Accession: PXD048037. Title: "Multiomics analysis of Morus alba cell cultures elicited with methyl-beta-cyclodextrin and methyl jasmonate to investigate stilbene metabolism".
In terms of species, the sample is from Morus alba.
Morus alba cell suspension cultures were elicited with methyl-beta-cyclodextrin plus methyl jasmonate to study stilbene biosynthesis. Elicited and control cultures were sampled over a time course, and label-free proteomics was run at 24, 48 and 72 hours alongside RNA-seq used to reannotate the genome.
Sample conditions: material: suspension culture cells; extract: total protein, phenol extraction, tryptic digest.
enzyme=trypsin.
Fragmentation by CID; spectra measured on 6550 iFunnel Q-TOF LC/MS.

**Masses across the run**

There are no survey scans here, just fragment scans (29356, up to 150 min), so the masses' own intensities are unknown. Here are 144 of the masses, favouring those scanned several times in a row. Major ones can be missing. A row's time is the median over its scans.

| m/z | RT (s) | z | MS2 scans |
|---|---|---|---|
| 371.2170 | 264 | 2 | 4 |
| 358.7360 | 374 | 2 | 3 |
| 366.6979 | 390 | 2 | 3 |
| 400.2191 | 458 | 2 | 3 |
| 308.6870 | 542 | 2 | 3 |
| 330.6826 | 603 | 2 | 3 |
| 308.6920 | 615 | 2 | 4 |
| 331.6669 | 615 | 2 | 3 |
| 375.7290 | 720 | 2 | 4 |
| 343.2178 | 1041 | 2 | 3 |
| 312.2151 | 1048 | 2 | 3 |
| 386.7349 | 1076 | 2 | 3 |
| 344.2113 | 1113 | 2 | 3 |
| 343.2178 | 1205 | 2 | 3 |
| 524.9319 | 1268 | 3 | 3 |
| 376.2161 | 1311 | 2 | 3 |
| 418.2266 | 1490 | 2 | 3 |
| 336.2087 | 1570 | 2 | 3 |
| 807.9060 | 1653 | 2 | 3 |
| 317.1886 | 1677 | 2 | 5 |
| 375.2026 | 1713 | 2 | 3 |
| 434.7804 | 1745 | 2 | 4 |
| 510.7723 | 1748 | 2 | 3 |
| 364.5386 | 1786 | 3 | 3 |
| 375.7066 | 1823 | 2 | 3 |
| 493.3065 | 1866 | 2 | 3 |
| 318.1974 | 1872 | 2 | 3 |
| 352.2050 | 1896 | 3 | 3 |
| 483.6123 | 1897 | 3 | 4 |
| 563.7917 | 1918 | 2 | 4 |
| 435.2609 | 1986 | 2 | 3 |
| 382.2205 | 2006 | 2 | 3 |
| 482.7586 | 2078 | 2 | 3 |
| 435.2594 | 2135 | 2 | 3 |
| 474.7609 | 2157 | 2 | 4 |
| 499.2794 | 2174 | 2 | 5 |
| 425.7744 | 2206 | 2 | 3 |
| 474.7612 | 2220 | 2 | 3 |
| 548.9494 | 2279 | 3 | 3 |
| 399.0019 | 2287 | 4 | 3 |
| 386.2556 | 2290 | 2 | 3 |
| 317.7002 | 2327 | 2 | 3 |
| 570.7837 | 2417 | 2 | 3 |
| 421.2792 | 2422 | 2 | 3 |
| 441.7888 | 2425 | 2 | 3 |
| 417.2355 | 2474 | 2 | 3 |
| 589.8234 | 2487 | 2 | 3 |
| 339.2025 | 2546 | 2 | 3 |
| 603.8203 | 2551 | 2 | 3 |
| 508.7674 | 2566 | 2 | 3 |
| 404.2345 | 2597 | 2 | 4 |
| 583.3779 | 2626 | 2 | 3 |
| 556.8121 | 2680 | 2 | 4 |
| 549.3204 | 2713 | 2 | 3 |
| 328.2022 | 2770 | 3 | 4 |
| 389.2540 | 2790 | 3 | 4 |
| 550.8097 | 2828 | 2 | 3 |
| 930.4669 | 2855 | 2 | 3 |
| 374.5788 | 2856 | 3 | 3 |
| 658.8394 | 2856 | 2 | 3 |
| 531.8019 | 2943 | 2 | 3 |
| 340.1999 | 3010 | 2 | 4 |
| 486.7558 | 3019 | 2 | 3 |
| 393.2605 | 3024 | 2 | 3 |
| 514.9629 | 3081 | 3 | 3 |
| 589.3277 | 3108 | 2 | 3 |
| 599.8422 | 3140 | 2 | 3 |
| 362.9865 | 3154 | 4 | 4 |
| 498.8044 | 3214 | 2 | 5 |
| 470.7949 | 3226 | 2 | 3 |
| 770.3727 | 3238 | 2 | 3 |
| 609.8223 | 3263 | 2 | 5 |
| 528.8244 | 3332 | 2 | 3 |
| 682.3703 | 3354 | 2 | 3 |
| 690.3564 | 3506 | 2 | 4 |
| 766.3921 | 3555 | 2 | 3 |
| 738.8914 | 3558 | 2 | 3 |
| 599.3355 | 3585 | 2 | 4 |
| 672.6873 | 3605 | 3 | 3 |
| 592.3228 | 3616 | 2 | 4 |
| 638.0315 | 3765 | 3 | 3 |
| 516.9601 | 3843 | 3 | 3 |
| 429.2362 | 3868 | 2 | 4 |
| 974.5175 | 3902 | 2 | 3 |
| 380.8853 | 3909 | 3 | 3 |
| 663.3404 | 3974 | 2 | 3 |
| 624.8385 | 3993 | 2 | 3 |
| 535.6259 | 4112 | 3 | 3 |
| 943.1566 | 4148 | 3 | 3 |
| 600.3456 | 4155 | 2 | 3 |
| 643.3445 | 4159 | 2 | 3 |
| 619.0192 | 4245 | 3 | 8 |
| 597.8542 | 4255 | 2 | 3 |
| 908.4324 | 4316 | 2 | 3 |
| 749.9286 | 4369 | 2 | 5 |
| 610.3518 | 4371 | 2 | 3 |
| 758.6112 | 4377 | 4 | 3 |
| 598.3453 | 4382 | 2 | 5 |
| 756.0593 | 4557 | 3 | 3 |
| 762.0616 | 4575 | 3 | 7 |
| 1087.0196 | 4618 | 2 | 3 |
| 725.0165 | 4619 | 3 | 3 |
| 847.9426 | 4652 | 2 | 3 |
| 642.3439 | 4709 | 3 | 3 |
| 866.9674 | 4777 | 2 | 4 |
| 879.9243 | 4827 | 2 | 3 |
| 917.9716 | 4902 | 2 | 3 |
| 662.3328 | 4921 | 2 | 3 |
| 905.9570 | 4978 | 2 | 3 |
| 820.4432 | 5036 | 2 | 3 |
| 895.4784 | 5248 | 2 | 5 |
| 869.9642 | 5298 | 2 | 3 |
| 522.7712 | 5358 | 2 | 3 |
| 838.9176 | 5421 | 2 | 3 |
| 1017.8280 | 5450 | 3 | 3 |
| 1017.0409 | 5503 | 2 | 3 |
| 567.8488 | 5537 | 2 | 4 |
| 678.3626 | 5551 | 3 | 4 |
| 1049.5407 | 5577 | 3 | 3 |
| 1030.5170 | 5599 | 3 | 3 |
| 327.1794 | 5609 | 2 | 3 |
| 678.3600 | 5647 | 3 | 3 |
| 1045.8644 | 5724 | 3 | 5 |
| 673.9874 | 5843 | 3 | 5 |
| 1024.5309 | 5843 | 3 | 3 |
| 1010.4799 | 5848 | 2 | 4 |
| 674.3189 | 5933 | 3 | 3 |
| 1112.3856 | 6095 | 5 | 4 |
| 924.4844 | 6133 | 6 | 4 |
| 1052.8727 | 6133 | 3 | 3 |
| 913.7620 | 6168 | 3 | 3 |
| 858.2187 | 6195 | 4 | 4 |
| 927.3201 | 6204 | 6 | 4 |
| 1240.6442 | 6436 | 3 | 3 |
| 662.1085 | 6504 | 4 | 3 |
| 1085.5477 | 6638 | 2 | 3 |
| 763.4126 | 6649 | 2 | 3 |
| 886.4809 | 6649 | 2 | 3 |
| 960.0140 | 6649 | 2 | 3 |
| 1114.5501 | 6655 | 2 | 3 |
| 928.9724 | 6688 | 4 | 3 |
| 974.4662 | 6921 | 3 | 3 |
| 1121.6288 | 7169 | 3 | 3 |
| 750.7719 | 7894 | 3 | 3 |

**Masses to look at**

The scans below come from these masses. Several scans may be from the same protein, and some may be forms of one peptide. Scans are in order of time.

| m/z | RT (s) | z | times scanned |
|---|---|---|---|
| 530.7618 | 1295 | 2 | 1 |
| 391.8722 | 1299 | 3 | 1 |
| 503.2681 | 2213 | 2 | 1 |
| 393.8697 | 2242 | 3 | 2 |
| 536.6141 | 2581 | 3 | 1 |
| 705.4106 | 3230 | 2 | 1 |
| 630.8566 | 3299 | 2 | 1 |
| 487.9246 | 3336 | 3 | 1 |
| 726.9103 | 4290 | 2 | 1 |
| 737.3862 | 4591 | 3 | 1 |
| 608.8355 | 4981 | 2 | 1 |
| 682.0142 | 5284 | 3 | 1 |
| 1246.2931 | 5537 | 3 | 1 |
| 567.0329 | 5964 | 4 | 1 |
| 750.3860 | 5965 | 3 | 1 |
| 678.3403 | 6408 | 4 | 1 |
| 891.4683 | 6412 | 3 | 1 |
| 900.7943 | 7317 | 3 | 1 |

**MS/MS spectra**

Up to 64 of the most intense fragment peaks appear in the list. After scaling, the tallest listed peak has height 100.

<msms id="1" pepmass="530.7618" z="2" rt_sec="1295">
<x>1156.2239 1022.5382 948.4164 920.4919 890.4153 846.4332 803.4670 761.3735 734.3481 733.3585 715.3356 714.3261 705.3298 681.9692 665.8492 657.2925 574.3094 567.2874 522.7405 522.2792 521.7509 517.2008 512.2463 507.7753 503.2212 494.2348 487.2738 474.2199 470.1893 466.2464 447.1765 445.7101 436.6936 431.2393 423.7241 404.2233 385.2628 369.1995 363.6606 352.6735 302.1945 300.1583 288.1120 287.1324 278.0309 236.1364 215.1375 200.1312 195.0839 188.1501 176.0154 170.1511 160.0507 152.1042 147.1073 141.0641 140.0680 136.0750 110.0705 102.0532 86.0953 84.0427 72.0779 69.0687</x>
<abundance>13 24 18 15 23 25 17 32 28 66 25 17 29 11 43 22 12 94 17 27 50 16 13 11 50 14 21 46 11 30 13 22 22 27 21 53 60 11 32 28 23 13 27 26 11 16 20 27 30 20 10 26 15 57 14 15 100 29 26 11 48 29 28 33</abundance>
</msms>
Interpretation: LGEGHYGTAR
Assignment confidence: 99%
From: ATP synthase subunit beta (L484_025862, W9R2H6, Morus notabilis)
Fragment annotation: {"y4+": 404.2233, "y5+": 567.2874, "y6++": 352.6735, "y7+": 761.3735, "y8+": 890.4153, "y8++": 445.7101, "y9++": 474.2199, "b3+": 300.1583, "b5+": 494.2348, "b6+": 657.2925, "b7+": 714.3261, "precursor-H2O++": 521.7509, "Imm-L/I": 86.0953, "Imm-H": 110.0705, "Imm-Y": 136.0750}

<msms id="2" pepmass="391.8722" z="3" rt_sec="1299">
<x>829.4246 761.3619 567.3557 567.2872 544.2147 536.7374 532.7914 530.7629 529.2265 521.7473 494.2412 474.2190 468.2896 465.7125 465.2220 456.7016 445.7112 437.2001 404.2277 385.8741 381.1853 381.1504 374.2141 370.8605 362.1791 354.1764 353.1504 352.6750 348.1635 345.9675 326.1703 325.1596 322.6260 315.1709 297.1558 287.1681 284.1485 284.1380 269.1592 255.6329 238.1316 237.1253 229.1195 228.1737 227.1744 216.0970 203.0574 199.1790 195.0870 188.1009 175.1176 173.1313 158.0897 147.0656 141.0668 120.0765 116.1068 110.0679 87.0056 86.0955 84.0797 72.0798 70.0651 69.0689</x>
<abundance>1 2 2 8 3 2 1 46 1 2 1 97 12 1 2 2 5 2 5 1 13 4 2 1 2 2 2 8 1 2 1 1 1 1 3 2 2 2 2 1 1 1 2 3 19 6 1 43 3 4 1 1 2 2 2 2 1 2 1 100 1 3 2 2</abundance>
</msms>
Compared with scan 1, this peptide measures about 113.09 Da heavier. The peaks in common include scan 1's y4+, y5+, y6++, y7+, y8++ and y9++.
Interpretation: ILGEGHYGTAR
Assignment confidence: 99%
From: ATP synthase subunit beta (L484_025862, W9R2H6, Morus notabilis)
Fragment annotation: {"y1+": 175.1176, "y4+": 404.2277, "y5+": 567.2872, "y5++": 284.1485, "y6++": 352.6750, "y7+": 761.3619, "y7++": 381.1853, "y8++": 445.7112, "y9++": 474.2190, "y10++": 530.7629, "y10+++": 354.1764, "b2+": 227.1744, "y1-NH3+": 158.0897, "y8-NH3++": 437.2001, "y9-H2O++": 465.2220, "y9-NH3++": 465.7125, "y10-H2O++": 521.7473, "a2+": 199.1790, "precursor-H2O+++": 385.8741, "int(GH)": 195.0870, "int(GEGH)": 381.1504, "Imm-L/I": 86.0955}

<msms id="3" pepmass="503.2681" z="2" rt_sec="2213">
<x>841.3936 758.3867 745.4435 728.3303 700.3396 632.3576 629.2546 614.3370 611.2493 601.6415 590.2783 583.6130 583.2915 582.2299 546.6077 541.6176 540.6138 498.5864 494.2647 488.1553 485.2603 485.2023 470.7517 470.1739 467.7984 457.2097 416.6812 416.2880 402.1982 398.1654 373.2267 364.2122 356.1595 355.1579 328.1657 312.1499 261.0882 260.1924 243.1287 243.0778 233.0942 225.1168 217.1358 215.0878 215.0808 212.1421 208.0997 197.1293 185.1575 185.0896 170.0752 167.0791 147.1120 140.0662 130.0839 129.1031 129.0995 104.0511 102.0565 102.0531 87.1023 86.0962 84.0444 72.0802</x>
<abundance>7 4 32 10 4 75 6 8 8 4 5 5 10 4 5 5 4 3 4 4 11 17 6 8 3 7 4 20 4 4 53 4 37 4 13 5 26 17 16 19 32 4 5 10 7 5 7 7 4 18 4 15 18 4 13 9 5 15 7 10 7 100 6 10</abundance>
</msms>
Interpretation: EMIESGVIK
Assignment confidence: 95%
From: ATP synthase subunit beta (L484_025862, W9R2H6, Morus notabilis)
Fragment annotation: {"y1+": 147.1120, "y2+": 260.1924, "y4+": 416.2880, "y6+": 632.3576, "y7+": 745.4435, "y7++": 373.2267, "b2+": 261.0882, "y1-H2O+": 129.1031, "y1-NH3+": 130.0839, "y6-H2O+": 614.3370, "y7-H2O++": 364.2122, "b2-H2O+": 243.0778, "b3-H2O+": 356.1595, "b4-H2O+": 485.2023, "b6-H2O+": 629.2546, "b7-H2O+": 728.3303, "b8-H2O+": 841.3936, "a1+": 102.0565, "a2+": 233.0942, "precursor-H2O++": 494.2647, "Imm-V": 72.0802, "Imm-E-H2O": 84.0444, "Imm-L/I": 86.0962, "Imm-E": 102.0531, "Imm-M": 104.0511}

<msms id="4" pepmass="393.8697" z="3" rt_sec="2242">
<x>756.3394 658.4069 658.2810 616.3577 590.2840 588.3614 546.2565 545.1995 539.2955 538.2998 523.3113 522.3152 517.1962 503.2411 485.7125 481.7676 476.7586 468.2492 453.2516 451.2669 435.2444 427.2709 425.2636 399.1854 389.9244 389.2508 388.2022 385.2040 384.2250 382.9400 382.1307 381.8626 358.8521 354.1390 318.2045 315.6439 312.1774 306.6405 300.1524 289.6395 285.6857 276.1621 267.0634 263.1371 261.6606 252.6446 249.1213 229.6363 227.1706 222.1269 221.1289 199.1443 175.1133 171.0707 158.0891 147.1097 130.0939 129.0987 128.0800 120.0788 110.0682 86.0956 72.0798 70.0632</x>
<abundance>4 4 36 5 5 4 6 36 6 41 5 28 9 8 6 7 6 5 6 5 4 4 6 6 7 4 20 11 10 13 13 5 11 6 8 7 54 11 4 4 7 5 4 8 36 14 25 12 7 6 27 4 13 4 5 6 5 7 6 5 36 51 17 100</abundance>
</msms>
Interpretation: [+27.9949]-TDHYLPIHR
Assignment confidence: 70%
Runners-up: T[+27.9949]DHYLPIHR (10%)
Localization is not certain.
From: ATP synthase subunit beta (L484_025862, W9R2H6, Morus notabilis)
Fragment annotation (first sequence): {"y2+": 312.1774, "y3+": 425.2636, "y4+": 522.3152, "y4++": 261.6606, "y5++": 318.2045, "b3+": 382.1307, "b4+": 545.1995, "b5+": 658.2810, "b8++": 503.2411, "a3+": 354.1390, "Imm-P": 70.0632, "Imm-L/I": 86.0956}

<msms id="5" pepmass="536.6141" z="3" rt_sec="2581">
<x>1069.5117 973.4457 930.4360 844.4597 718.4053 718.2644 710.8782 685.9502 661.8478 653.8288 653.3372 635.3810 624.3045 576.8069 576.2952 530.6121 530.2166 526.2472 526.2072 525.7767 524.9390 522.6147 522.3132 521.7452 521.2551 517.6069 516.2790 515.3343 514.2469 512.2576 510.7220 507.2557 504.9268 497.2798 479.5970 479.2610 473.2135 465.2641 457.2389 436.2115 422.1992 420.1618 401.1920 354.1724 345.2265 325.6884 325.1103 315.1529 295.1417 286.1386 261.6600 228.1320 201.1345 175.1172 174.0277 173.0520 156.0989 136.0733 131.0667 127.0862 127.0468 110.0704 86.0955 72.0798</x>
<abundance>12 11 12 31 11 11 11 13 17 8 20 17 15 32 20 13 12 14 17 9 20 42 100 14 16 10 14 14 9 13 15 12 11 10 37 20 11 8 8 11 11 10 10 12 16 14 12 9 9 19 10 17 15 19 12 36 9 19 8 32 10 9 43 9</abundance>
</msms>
Interpretation: GDLK[+43.0058]TDHYLPIHR
Assignment confidence: 90%
From: ATP synthase subunit beta (L484_025862, W9R2H6, Morus notabilis)
Fragment annotation: {"y1+": 175.1172, "y4+": 522.3132, "y4++": 261.6600, "y8++": 525.7767, "y9++": 576.2952, "y10++": 661.8478, "y11+++": 479.2610, "y12+++": 517.6069, "b3+": 286.1386, "b4+": 457.2389, "b8+": 973.4457, "y10-NH3++": 653.3372, "precursor-H2O+++": 530.6121, "Imm-L/I": 86.0955, "Imm-H": 110.0704, "Imm-Y": 136.0733}

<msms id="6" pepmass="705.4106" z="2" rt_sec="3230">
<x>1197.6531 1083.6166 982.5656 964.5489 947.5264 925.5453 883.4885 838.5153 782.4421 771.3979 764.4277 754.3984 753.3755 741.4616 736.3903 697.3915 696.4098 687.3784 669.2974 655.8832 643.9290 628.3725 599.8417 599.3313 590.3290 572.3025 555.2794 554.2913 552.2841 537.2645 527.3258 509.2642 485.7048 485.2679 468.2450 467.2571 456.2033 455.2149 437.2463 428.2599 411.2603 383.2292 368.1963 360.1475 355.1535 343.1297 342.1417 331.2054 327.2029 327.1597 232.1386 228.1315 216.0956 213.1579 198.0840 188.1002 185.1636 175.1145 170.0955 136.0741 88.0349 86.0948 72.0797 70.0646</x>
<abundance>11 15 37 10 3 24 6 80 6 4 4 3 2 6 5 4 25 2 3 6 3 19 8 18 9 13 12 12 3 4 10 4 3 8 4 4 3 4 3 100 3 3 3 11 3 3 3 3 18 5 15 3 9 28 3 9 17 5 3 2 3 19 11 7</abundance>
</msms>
Interpretation: VLNTGSPITVPVGR
Assignment confidence: 99%
From: ATP synthase subunit beta (L484_025862, W9R2H6, Morus notabilis)
Fragment annotation: {"y2+": 232.1386, "y3+": 331.2054, "y4+": 428.2599, "y5+": 527.3258, "y6+": 628.3725, "y7+": 741.4616, "y8+": 838.5153, "y9+": 925.5453, "y11+": 1083.6166, "y12+": 1197.6531, "y12++": 599.3313, "y13++": 655.8832, "b2+": 213.1579, "b3+": 327.2029, "b5+": 485.2679, "b6+": 572.3025, "b8+": 782.4421, "b9+": 883.4885, "b10+": 982.5656, "y12-H2O++": 590.3290, "b5-H2O+": 467.2571, "b5-NH3+": 468.2450, "b6-H2O+": 554.2913, "b6-NH3+": 555.2794, "b8-H2O+": 764.4277, "b10-H2O+": 964.5489, "a2+": 185.1636, "precursor-H2O++": 696.4098, "int(NT)": 216.0956, "int(LN)": 228.1315, "int(NTGS)": 360.1475, "int(PITV)": 411.2603, "Imm-P": 70.0646, "Imm-V": 72.0797, "Imm-L/I": 86.0948}

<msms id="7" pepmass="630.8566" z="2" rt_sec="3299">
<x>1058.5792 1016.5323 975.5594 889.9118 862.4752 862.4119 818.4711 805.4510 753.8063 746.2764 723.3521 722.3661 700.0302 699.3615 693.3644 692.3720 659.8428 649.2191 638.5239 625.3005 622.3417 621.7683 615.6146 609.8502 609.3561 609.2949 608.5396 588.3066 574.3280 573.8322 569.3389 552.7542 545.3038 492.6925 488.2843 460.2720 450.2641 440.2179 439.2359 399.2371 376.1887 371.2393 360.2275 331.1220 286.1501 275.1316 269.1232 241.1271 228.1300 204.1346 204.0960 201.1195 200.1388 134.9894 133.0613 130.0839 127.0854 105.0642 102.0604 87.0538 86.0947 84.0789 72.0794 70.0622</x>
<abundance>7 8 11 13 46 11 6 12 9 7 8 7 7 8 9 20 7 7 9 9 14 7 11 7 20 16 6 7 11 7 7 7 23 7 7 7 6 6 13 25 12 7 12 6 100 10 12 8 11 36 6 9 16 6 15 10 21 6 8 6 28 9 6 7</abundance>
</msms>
Interpretation: GGK[+43.0058]IGLFGGAGVGK
Assignment confidence: 85%
From: ATP synthase subunit beta (L484_025862, W9R2H6, Morus notabilis)
Fragment annotation: {"y2+": 204.1346, "y4+": 360.2275, "y6+": 488.2843, "y7+": 545.3038, "y8+": 692.3720, "y9+": 805.4510, "y10+": 862.4752, "y11+": 975.5594, "y12++": 573.8322, "b3+": 286.1501, "b4+": 399.2371, "b6+": 569.3389, "y1-NH3+": 130.0839, "b3-NH3+": 269.1232, "b5-NH3+": 439.2359, "a2+": 87.0538, "a4+": 371.2393, "precursor-NH3++": 622.3417, "Imm-V": 72.0794, "Imm-L/I": 86.0947}

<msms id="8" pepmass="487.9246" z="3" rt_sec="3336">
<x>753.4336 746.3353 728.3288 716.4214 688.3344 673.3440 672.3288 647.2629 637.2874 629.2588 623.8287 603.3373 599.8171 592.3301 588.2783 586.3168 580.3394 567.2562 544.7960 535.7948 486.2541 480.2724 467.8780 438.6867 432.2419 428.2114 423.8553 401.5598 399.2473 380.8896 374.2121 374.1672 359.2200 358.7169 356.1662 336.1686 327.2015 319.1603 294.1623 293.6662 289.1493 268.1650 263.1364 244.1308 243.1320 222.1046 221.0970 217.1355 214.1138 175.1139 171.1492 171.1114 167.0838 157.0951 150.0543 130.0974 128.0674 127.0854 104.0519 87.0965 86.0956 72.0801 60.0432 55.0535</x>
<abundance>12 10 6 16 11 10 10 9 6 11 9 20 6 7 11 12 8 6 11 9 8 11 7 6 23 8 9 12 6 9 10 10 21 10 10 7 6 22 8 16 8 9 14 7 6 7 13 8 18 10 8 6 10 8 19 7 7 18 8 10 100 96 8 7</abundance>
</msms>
Interpretation: EMIESGVIK[+43.0058]LGDK
Assignment confidence: 85%
From: ATP synthase subunit beta (L484_025862, W9R2H6, Morus notabilis)
Fragment annotation: {"y3+": 319.1603, "y4+": 432.2419, "y5+": 603.3373, "y6+": 716.4214, "y6++": 358.7169, "y9++": 480.2724, "y10++": 544.7960, "b3+": 374.1672, "b6+": 647.2629, "b7+": 746.3353, "y2-H2O+": 244.1308, "y5-NH3+": 586.3168, "y5-NH3++": 293.6662, "y7-H2O++": 399.2473, "y10-H2O++": 535.7948, "y11-H2O++": 592.3301, "b3-H2O+": 356.1662, "b6-H2O+": 629.2588, "b7-H2O+": 728.3288, "int(GV)": 157.0951, "int(LG)": 171.1114, "int(IE)": 243.1320, "Imm-S": 60.0432, "Imm-V": 72.0801, "Imm-L/I": 86.0956, "Imm-M": 104.0519}

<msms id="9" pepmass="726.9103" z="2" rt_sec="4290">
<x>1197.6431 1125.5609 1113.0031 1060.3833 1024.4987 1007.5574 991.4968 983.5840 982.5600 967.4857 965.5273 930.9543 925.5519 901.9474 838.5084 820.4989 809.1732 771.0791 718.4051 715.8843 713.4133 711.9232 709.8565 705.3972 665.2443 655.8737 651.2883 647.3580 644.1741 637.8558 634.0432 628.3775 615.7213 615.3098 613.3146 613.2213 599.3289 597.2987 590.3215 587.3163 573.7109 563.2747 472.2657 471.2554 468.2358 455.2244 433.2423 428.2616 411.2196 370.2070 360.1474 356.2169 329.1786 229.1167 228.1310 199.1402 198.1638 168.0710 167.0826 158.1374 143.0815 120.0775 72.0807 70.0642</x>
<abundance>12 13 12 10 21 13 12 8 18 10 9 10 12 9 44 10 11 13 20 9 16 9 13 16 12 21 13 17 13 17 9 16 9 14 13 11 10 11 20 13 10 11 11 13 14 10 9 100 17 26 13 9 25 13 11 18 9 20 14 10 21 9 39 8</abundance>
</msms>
Relative to scan 6, this peptide measures about 43.00 Da heavier. Recurring here: that scan's y4+, y6+, y8+, y9+, y12+, y12++ and y13++. Moved by the same mass: scan 6's b3+ to 370.2070, b6+ to 615.3098.
Interpretation: [+43.0058]-VLNTGSPITVPVGR
Assignment confidence: 90%
From: ATP synthase subunit beta (L484_025862, W9R2H6, Morus notabilis)
Fragment annotation: {"y4+": 428.2616, "y6+": 628.3775, "y8+": 838.5084, "y9+": 925.5519, "y10+": 982.5600, "y12+": 1197.6431, "y12++": 599.3289, "y13++": 655.8737, "b1+": 143.0815, "b3+": 370.2070, "b4+": 471.2554, "b6+": 615.3098, "y8-H2O+": 820.4989, "y10-NH3+": 965.5273, "y12-H2O++": 590.3215, "y13-NH3++": 647.3580, "b6-H2O+": 597.2987, "b10-H2O+": 1007.5574, "a6+": 587.3163, "precursor-NH3++": 718.4051, "int(LNT)": 329.1786, "Imm-P": 70.0642, "Imm-V": 72.0807}

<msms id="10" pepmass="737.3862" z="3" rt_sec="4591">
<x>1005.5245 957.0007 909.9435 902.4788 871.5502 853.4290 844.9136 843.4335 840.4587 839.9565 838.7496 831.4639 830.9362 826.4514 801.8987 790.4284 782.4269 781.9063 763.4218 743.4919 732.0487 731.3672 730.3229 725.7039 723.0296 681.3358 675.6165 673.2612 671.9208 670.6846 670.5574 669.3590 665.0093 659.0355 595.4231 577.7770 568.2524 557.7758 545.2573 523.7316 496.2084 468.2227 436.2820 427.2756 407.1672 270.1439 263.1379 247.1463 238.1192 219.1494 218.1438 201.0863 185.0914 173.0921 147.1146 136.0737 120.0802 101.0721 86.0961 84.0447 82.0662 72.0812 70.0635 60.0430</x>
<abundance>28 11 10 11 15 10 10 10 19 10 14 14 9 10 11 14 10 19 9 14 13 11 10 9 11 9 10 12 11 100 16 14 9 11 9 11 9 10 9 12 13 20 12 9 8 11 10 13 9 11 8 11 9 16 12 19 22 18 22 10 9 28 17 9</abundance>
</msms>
Interpretation: none found

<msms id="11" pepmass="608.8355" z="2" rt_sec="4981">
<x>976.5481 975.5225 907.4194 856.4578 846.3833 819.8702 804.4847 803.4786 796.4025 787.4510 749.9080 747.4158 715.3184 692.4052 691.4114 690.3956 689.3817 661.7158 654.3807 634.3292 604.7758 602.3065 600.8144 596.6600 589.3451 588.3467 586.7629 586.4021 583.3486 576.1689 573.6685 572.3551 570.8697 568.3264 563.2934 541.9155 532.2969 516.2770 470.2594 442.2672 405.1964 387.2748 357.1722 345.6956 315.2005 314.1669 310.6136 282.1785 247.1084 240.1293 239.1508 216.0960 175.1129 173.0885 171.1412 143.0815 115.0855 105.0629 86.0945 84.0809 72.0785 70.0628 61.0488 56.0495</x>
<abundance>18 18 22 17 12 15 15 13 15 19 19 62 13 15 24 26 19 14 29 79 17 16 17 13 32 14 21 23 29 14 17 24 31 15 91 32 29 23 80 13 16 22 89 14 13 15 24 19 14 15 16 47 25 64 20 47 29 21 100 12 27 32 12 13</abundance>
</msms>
Interpretation: [+43.0058]-VVDLLAPYQR
Assignment confidence: 90%
From: ATP synthase subunit beta (L484_025862, W9R2H6, Morus notabilis)
Fragment annotation: {"y4+": 563.2934, "y5+": 634.3292, "y6+": 747.4158, "y8+": 975.5225, "b1+": 143.0815, "b3+": 357.1722, "b4+": 470.2594, "b5+": 583.3486, "b6+": 654.3807, "a1+": 115.0855, "a4+": 442.2672, "int(LAP)": 282.1785, "Imm-P": 70.0628, "Imm-V": 72.0785, "Imm-L/I": 86.0945}

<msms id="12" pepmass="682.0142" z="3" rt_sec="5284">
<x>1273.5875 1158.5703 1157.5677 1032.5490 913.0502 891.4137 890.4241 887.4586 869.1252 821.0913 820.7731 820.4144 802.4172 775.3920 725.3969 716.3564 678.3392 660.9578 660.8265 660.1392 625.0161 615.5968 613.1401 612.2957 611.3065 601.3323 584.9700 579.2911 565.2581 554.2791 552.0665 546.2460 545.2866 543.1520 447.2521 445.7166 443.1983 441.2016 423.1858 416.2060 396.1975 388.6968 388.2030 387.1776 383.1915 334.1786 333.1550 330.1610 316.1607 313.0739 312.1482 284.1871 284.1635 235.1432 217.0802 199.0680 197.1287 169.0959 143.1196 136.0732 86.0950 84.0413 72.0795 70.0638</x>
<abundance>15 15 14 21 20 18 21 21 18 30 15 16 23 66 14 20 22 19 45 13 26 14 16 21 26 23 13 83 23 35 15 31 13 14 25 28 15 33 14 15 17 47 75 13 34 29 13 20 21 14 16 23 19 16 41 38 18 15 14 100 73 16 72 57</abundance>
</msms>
Interpretation: [-17.0265]-QISELGIYPAVDPLDSTSR
Assignment confidence: 99%
From: ATP synthase subunit beta (L484_025862, W9R2H6, Morus notabilis)
Fragment annotation: {"y5+": 565.2581, "y6+": 678.3392, "y7+": 775.3920, "y7++": 388.2030, "y8+": 890.4241, "y8++": 445.7166, "y11+": 1157.5677, "y11++": 579.2911, "y12++": 660.8265, "y15++": 802.4172, "b4+": 441.2016, "b5+": 554.2791, "b6+": 611.3065, "b8+": 887.4586, "b4-H2O+": 423.1858, "a2+": 197.1287, "a3+": 284.1635, "int(PA)": 169.0959, "int(SE)": 217.0802, "int(GIY)": 334.1786, "int(PAVD)": 383.1915, "Imm-P": 70.0638, "Imm-V": 72.0795, "Imm-L/I": 86.0950, "Imm-Y": 136.0732, "y11+ 13C": 1158.5703}

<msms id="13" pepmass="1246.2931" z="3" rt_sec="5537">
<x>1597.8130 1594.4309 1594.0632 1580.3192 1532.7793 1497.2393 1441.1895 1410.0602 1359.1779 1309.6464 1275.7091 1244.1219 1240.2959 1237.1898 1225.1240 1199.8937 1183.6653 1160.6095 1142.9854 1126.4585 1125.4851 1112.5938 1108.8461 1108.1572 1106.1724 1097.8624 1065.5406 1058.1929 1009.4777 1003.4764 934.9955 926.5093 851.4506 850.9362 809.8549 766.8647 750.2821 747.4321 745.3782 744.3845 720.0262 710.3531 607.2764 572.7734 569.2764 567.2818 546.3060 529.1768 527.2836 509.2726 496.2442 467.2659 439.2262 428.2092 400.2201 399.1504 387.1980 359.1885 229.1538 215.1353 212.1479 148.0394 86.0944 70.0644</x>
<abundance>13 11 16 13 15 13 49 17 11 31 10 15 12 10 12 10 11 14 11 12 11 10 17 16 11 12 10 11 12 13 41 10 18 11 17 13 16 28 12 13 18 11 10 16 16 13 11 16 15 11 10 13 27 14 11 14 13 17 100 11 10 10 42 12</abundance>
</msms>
Interpretation: GSITSVQAIYVPADDLTDPAPATTFAHLDATTVLSR, carrying a sodium ion in place of a proton (+21.982 Da) at an undetermined site
Assignment confidence: 40%
From: ATP synthase subunit beta (L484_025862, W9R2H6, Morus notabilis), if the peptide is right
Fragment annotation: {"y7+": 747.4321, "y10+": 1112.5938, "y11+": 1183.6653, "y14+": 1532.7793, "y16++": 850.9362, "y18++": 934.9955, "y25++": 1309.6464, "y26++": 1359.1779, "y28++": 1497.2393, "b4+": 359.1885, "b8+": 744.3845, "b5-H2O+": 428.2092, "b6-H2O+": 527.2836, "precursor-H2O+++": 1240.2959, "Imm-P": 70.0644, "Imm-L/I": 86.0944}

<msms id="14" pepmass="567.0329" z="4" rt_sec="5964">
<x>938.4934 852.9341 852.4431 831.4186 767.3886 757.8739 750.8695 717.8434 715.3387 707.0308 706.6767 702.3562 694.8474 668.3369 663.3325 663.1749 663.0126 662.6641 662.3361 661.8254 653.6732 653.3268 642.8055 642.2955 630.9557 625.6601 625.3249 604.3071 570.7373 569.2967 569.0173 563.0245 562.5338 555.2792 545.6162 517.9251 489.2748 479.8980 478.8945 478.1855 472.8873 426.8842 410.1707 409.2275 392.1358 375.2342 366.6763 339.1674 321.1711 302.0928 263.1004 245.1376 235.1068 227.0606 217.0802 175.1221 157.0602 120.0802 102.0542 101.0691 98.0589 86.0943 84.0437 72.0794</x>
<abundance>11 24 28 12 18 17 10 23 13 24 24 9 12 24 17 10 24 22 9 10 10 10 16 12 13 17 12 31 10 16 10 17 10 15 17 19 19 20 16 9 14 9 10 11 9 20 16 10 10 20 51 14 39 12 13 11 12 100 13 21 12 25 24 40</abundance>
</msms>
Interpretation: FDEGLPPILTALEVQDNSIR with a potassium ion in place of a proton (+37.956 Da) (unlocalised)
Assignment confidence: 40%
From: ATP synthase subunit beta (L484_025862, W9R2H6, Morus notabilis), if the peptide is right
Fragment annotation: {"y1+": 175.1221, "y3+": 375.2342, "y4+": 489.2748, "y5+": 604.3071, "y7+": 831.4186, "y11++": 642.2955, "y15++": 852.4431, "b2+": 263.1004, "y6-NH3+": 715.3387, "a2+": 235.1068, "precursor-H2O++++": 562.5338, "Imm-V": 72.0794, "Imm-E-H2O": 84.0437, "Imm-L/I": 86.0943, "Imm-Q": 101.0691, "Imm-E": 102.0542, "Imm-F": 120.0802}

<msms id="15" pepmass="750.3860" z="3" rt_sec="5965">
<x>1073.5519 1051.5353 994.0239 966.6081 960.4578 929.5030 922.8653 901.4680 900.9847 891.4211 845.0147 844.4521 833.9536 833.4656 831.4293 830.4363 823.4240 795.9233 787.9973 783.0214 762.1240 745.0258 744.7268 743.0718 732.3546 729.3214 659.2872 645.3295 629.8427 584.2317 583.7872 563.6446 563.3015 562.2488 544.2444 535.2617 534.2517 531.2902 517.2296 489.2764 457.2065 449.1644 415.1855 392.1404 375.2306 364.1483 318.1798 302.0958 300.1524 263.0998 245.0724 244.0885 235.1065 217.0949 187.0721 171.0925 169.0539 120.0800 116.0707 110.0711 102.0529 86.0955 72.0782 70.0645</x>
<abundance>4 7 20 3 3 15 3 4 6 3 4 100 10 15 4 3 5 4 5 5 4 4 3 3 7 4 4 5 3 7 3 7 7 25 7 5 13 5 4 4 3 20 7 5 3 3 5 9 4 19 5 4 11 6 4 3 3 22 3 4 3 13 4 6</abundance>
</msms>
Interpretation: not identified

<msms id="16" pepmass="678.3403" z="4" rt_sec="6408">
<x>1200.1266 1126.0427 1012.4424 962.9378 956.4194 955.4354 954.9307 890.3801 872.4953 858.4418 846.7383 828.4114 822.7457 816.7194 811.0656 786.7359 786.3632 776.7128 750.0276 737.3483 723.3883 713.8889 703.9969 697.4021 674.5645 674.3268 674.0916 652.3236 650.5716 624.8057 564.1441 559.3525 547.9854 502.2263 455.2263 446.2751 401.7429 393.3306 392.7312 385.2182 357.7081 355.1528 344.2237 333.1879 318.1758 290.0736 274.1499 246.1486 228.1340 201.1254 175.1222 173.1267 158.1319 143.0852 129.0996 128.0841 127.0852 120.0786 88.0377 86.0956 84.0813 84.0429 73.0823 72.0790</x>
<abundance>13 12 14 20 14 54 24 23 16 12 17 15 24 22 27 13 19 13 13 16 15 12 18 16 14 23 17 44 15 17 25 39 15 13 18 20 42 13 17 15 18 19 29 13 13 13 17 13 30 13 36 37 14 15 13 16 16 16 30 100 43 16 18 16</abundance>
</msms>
Interpretation: NLQDIIAILGMDELSEDDKLTVAR and a calcium ion in place of two protons (+37.947 Da), position not fixed by the fragments
Assignment confidence: 30%
From: ATP synthase subunit beta (L484_025862, W9R2H6, Morus notabilis), if the peptide is right
Fragment annotation: {"y1+": 175.1222, "y4+": 446.2751, "y5+": 559.3525, "y6++": 344.2237, "y7++": 401.7429, "y8+": 955.4354, "y22+++": 828.4114, "b2+": 228.1340, "y7-H2O++": 392.7312, "y17-H2O++": 962.9378, "precursor-NH3++++": 674.0916, "Imm-V": 72.0790, "Imm-E-H2O": 84.0429, "Imm-K-NH3": 84.0813, "Imm-L/I": 86.0956}

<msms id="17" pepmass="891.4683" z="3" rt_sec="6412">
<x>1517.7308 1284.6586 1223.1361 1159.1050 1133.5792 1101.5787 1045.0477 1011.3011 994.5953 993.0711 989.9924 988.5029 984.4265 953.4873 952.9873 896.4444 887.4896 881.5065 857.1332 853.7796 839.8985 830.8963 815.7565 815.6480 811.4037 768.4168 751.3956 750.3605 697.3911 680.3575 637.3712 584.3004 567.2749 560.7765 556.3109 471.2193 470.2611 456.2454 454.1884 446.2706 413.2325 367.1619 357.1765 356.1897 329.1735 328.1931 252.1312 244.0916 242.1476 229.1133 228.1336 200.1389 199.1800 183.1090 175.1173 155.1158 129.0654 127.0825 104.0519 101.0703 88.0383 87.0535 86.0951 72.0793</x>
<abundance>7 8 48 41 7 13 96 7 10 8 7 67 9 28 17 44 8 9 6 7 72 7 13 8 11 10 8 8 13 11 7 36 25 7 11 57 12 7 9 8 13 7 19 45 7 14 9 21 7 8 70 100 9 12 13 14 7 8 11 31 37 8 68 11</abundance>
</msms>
Interpretation: NLQDIIAILGMDELSEDDKLTVAR
Assignment confidence: 99%
From: ATP synthase subunit beta (L484_025862, W9R2H6, Morus notabilis)
Fragment annotation: {"y1+": 175.1173, "y4+": 446.2706, "y10+": 1133.5792, "y14++": 811.4037, "y15++": 839.8985, "y16++": 896.4444, "y17++": 952.9873, "y18++": 988.5029, "y19++": 1045.0477, "y20++": 1101.5787, "y21++": 1159.1050, "y22++": 1223.1361, "y22+++": 815.7565, "b2+": 228.1336, "b3+": 356.1897, "b4+": 471.2193, "b5+": 584.3004, "b6+": 697.3911, "b7+": 768.4168, "b8+": 881.5065, "b9+": 994.5953, "y15-H2O++": 830.8963, "b4-NH3+": 454.1884, "b5-NH3+": 567.2749, "b6-NH3+": 680.3575, "b7-NH3+": 751.3956, "a2+": 200.1389, "a3+": 328.1931, "a5+": 556.3109, "int(LQ)": 242.1476, "int(QD)": 244.0916, "int(LQD)": 357.1765, "int(LQDI)": 470.2611, "Imm-V": 72.0793, "Imm-L/I": 86.0951, "Imm-D": 88.0383, "Imm-Q": 101.0703, "Imm-M": 104.0519, "y17++ 13C": 953.4873}

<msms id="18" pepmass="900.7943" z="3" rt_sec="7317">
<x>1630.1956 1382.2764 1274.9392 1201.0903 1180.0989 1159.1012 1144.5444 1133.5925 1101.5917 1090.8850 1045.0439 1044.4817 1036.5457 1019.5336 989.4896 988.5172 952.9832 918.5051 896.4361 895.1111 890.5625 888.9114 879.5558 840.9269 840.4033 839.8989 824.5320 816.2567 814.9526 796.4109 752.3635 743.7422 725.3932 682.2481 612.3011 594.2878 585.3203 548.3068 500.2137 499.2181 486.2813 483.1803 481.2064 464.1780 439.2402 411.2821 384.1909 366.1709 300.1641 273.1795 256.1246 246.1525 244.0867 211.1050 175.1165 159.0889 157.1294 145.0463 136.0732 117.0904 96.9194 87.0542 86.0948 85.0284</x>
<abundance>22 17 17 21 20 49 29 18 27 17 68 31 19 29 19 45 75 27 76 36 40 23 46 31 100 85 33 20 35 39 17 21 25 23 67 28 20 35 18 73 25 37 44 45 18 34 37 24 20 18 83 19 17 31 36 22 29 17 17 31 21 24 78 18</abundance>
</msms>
Interpretation: [+27.9949]-NLQDIIAILGMDELSEDDKLTVAR
Assignment confidence: 35%
From: ATP synthase subunit beta (L484_025862, W9R2H6, Morus notabilis), if the peptide is right
Fragment annotation: {"y1+": 175.1165, "y2+": 246.1525, "y10+": 1133.5925, "y15++": 839.8989, "y16++": 896.4361, "y17++": 952.9832, "y18++": 988.5172, "y19++": 1045.0439, "y20++": 1101.5917, "y21++": 1159.1012, "b2+": 256.1246, "b3+": 384.1909, "b4+": 499.2181, "b5+": 612.3011, "b6+": 725.3932, "b7+": 796.4109, "y19-NH3++": 1036.5457, "b3-H2O+": 366.1709, "b4-H2O+": 481.2064, "b5-H2O+": 594.2878, "precursor-NH3+++": 895.1111, "Imm-L/I": 86.0948, "Imm-N": 87.0542, "y15++ 13C": 840.4033}

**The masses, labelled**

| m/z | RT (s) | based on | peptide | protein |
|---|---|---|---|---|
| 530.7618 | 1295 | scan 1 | LGEGHYGTAR | ATP synthase subunit beta (W9R2H6) |
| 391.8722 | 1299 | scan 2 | ILGEGHYGTAR | ATP synthase subunit beta (W9R2H6) |
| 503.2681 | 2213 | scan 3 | EMIESGVIK | ATP synthase subunit beta (W9R2H6) |
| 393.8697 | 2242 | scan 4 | [+27.9949]-TDHYLPIHR (site uncertain) | ATP synthase subunit beta (W9R2H6) |
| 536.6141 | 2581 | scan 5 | GDLK[+43.0058]TDHYLPIHR | ATP synthase subunit beta (W9R2H6) |
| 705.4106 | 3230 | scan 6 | VLNTGSPITVPVGR | ATP synthase subunit beta (W9R2H6) |
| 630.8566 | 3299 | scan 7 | GGK[+43.0058]IGLFGGAGVGK | ATP synthase subunit beta (W9R2H6) |
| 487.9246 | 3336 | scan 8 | EMIESGVIK[+43.0058]LGDK | ATP synthase subunit beta (W9R2H6) |
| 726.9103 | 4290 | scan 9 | [+43.0058]-VLNTGSPITVPVGR | ATP synthase subunit beta (W9R2H6) |
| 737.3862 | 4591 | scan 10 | unknown | - |
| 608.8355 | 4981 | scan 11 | [+43.0058]-VVDLLAPYQR | ATP synthase subunit beta (W9R2H6) |
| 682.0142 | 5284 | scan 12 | [-17.0265]-QISELGIYPAVDPLDSTSR | ATP synthase subunit beta (W9R2H6) |
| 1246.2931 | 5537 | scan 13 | GSITSVQAIYVPADDLTDPAPATTFAHLDATTVLSR, carrying a sodium ion in place of a proton (+21.982 Da) at an undetermined site (only a guess) | ATP synthase subunit beta (W9R2H6), if the peptide is right |
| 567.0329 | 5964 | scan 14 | FDEGLPPILTALEVQDNSIR + a potassium ion in place of a proton (+37.956 Da) (site open) (only a guess) | ATP synthase subunit beta (W9R2H6), if the peptide is right |
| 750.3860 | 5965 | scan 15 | unknown | - |
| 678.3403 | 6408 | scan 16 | NLQDIIAILGMDELSEDDKLTVAR + a calcium ion in place of two protons (+37.947 Da) (site open) (only a guess) | ATP synthase subunit beta (W9R2H6), if the peptide is right |
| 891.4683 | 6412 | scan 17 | NLQDIIAILGMDELSEDDKLTVAR | ATP synthase subunit beta (W9R2H6) |
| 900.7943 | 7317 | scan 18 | [+27.9949]-NLQDIIAILGMDELSEDDKLTVAR (only a guess) | ATP synthase subunit beta (W9R2H6), if the peptide is right |

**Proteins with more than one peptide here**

- Scans 1, 2, 3, 4, 5, 6, 7, 8, 9, 11, 12 and 17: 11 peptides of ATP synthase subunit beta (L484_025862, W9R2H6, Morus notabilis). These scans cover residues 149-162, 180-192, 213-236, 273-285, 414-432, 438-448 and 459-482 of its 555 residues. Scans 13, 14, 16 and 18 may belong here too.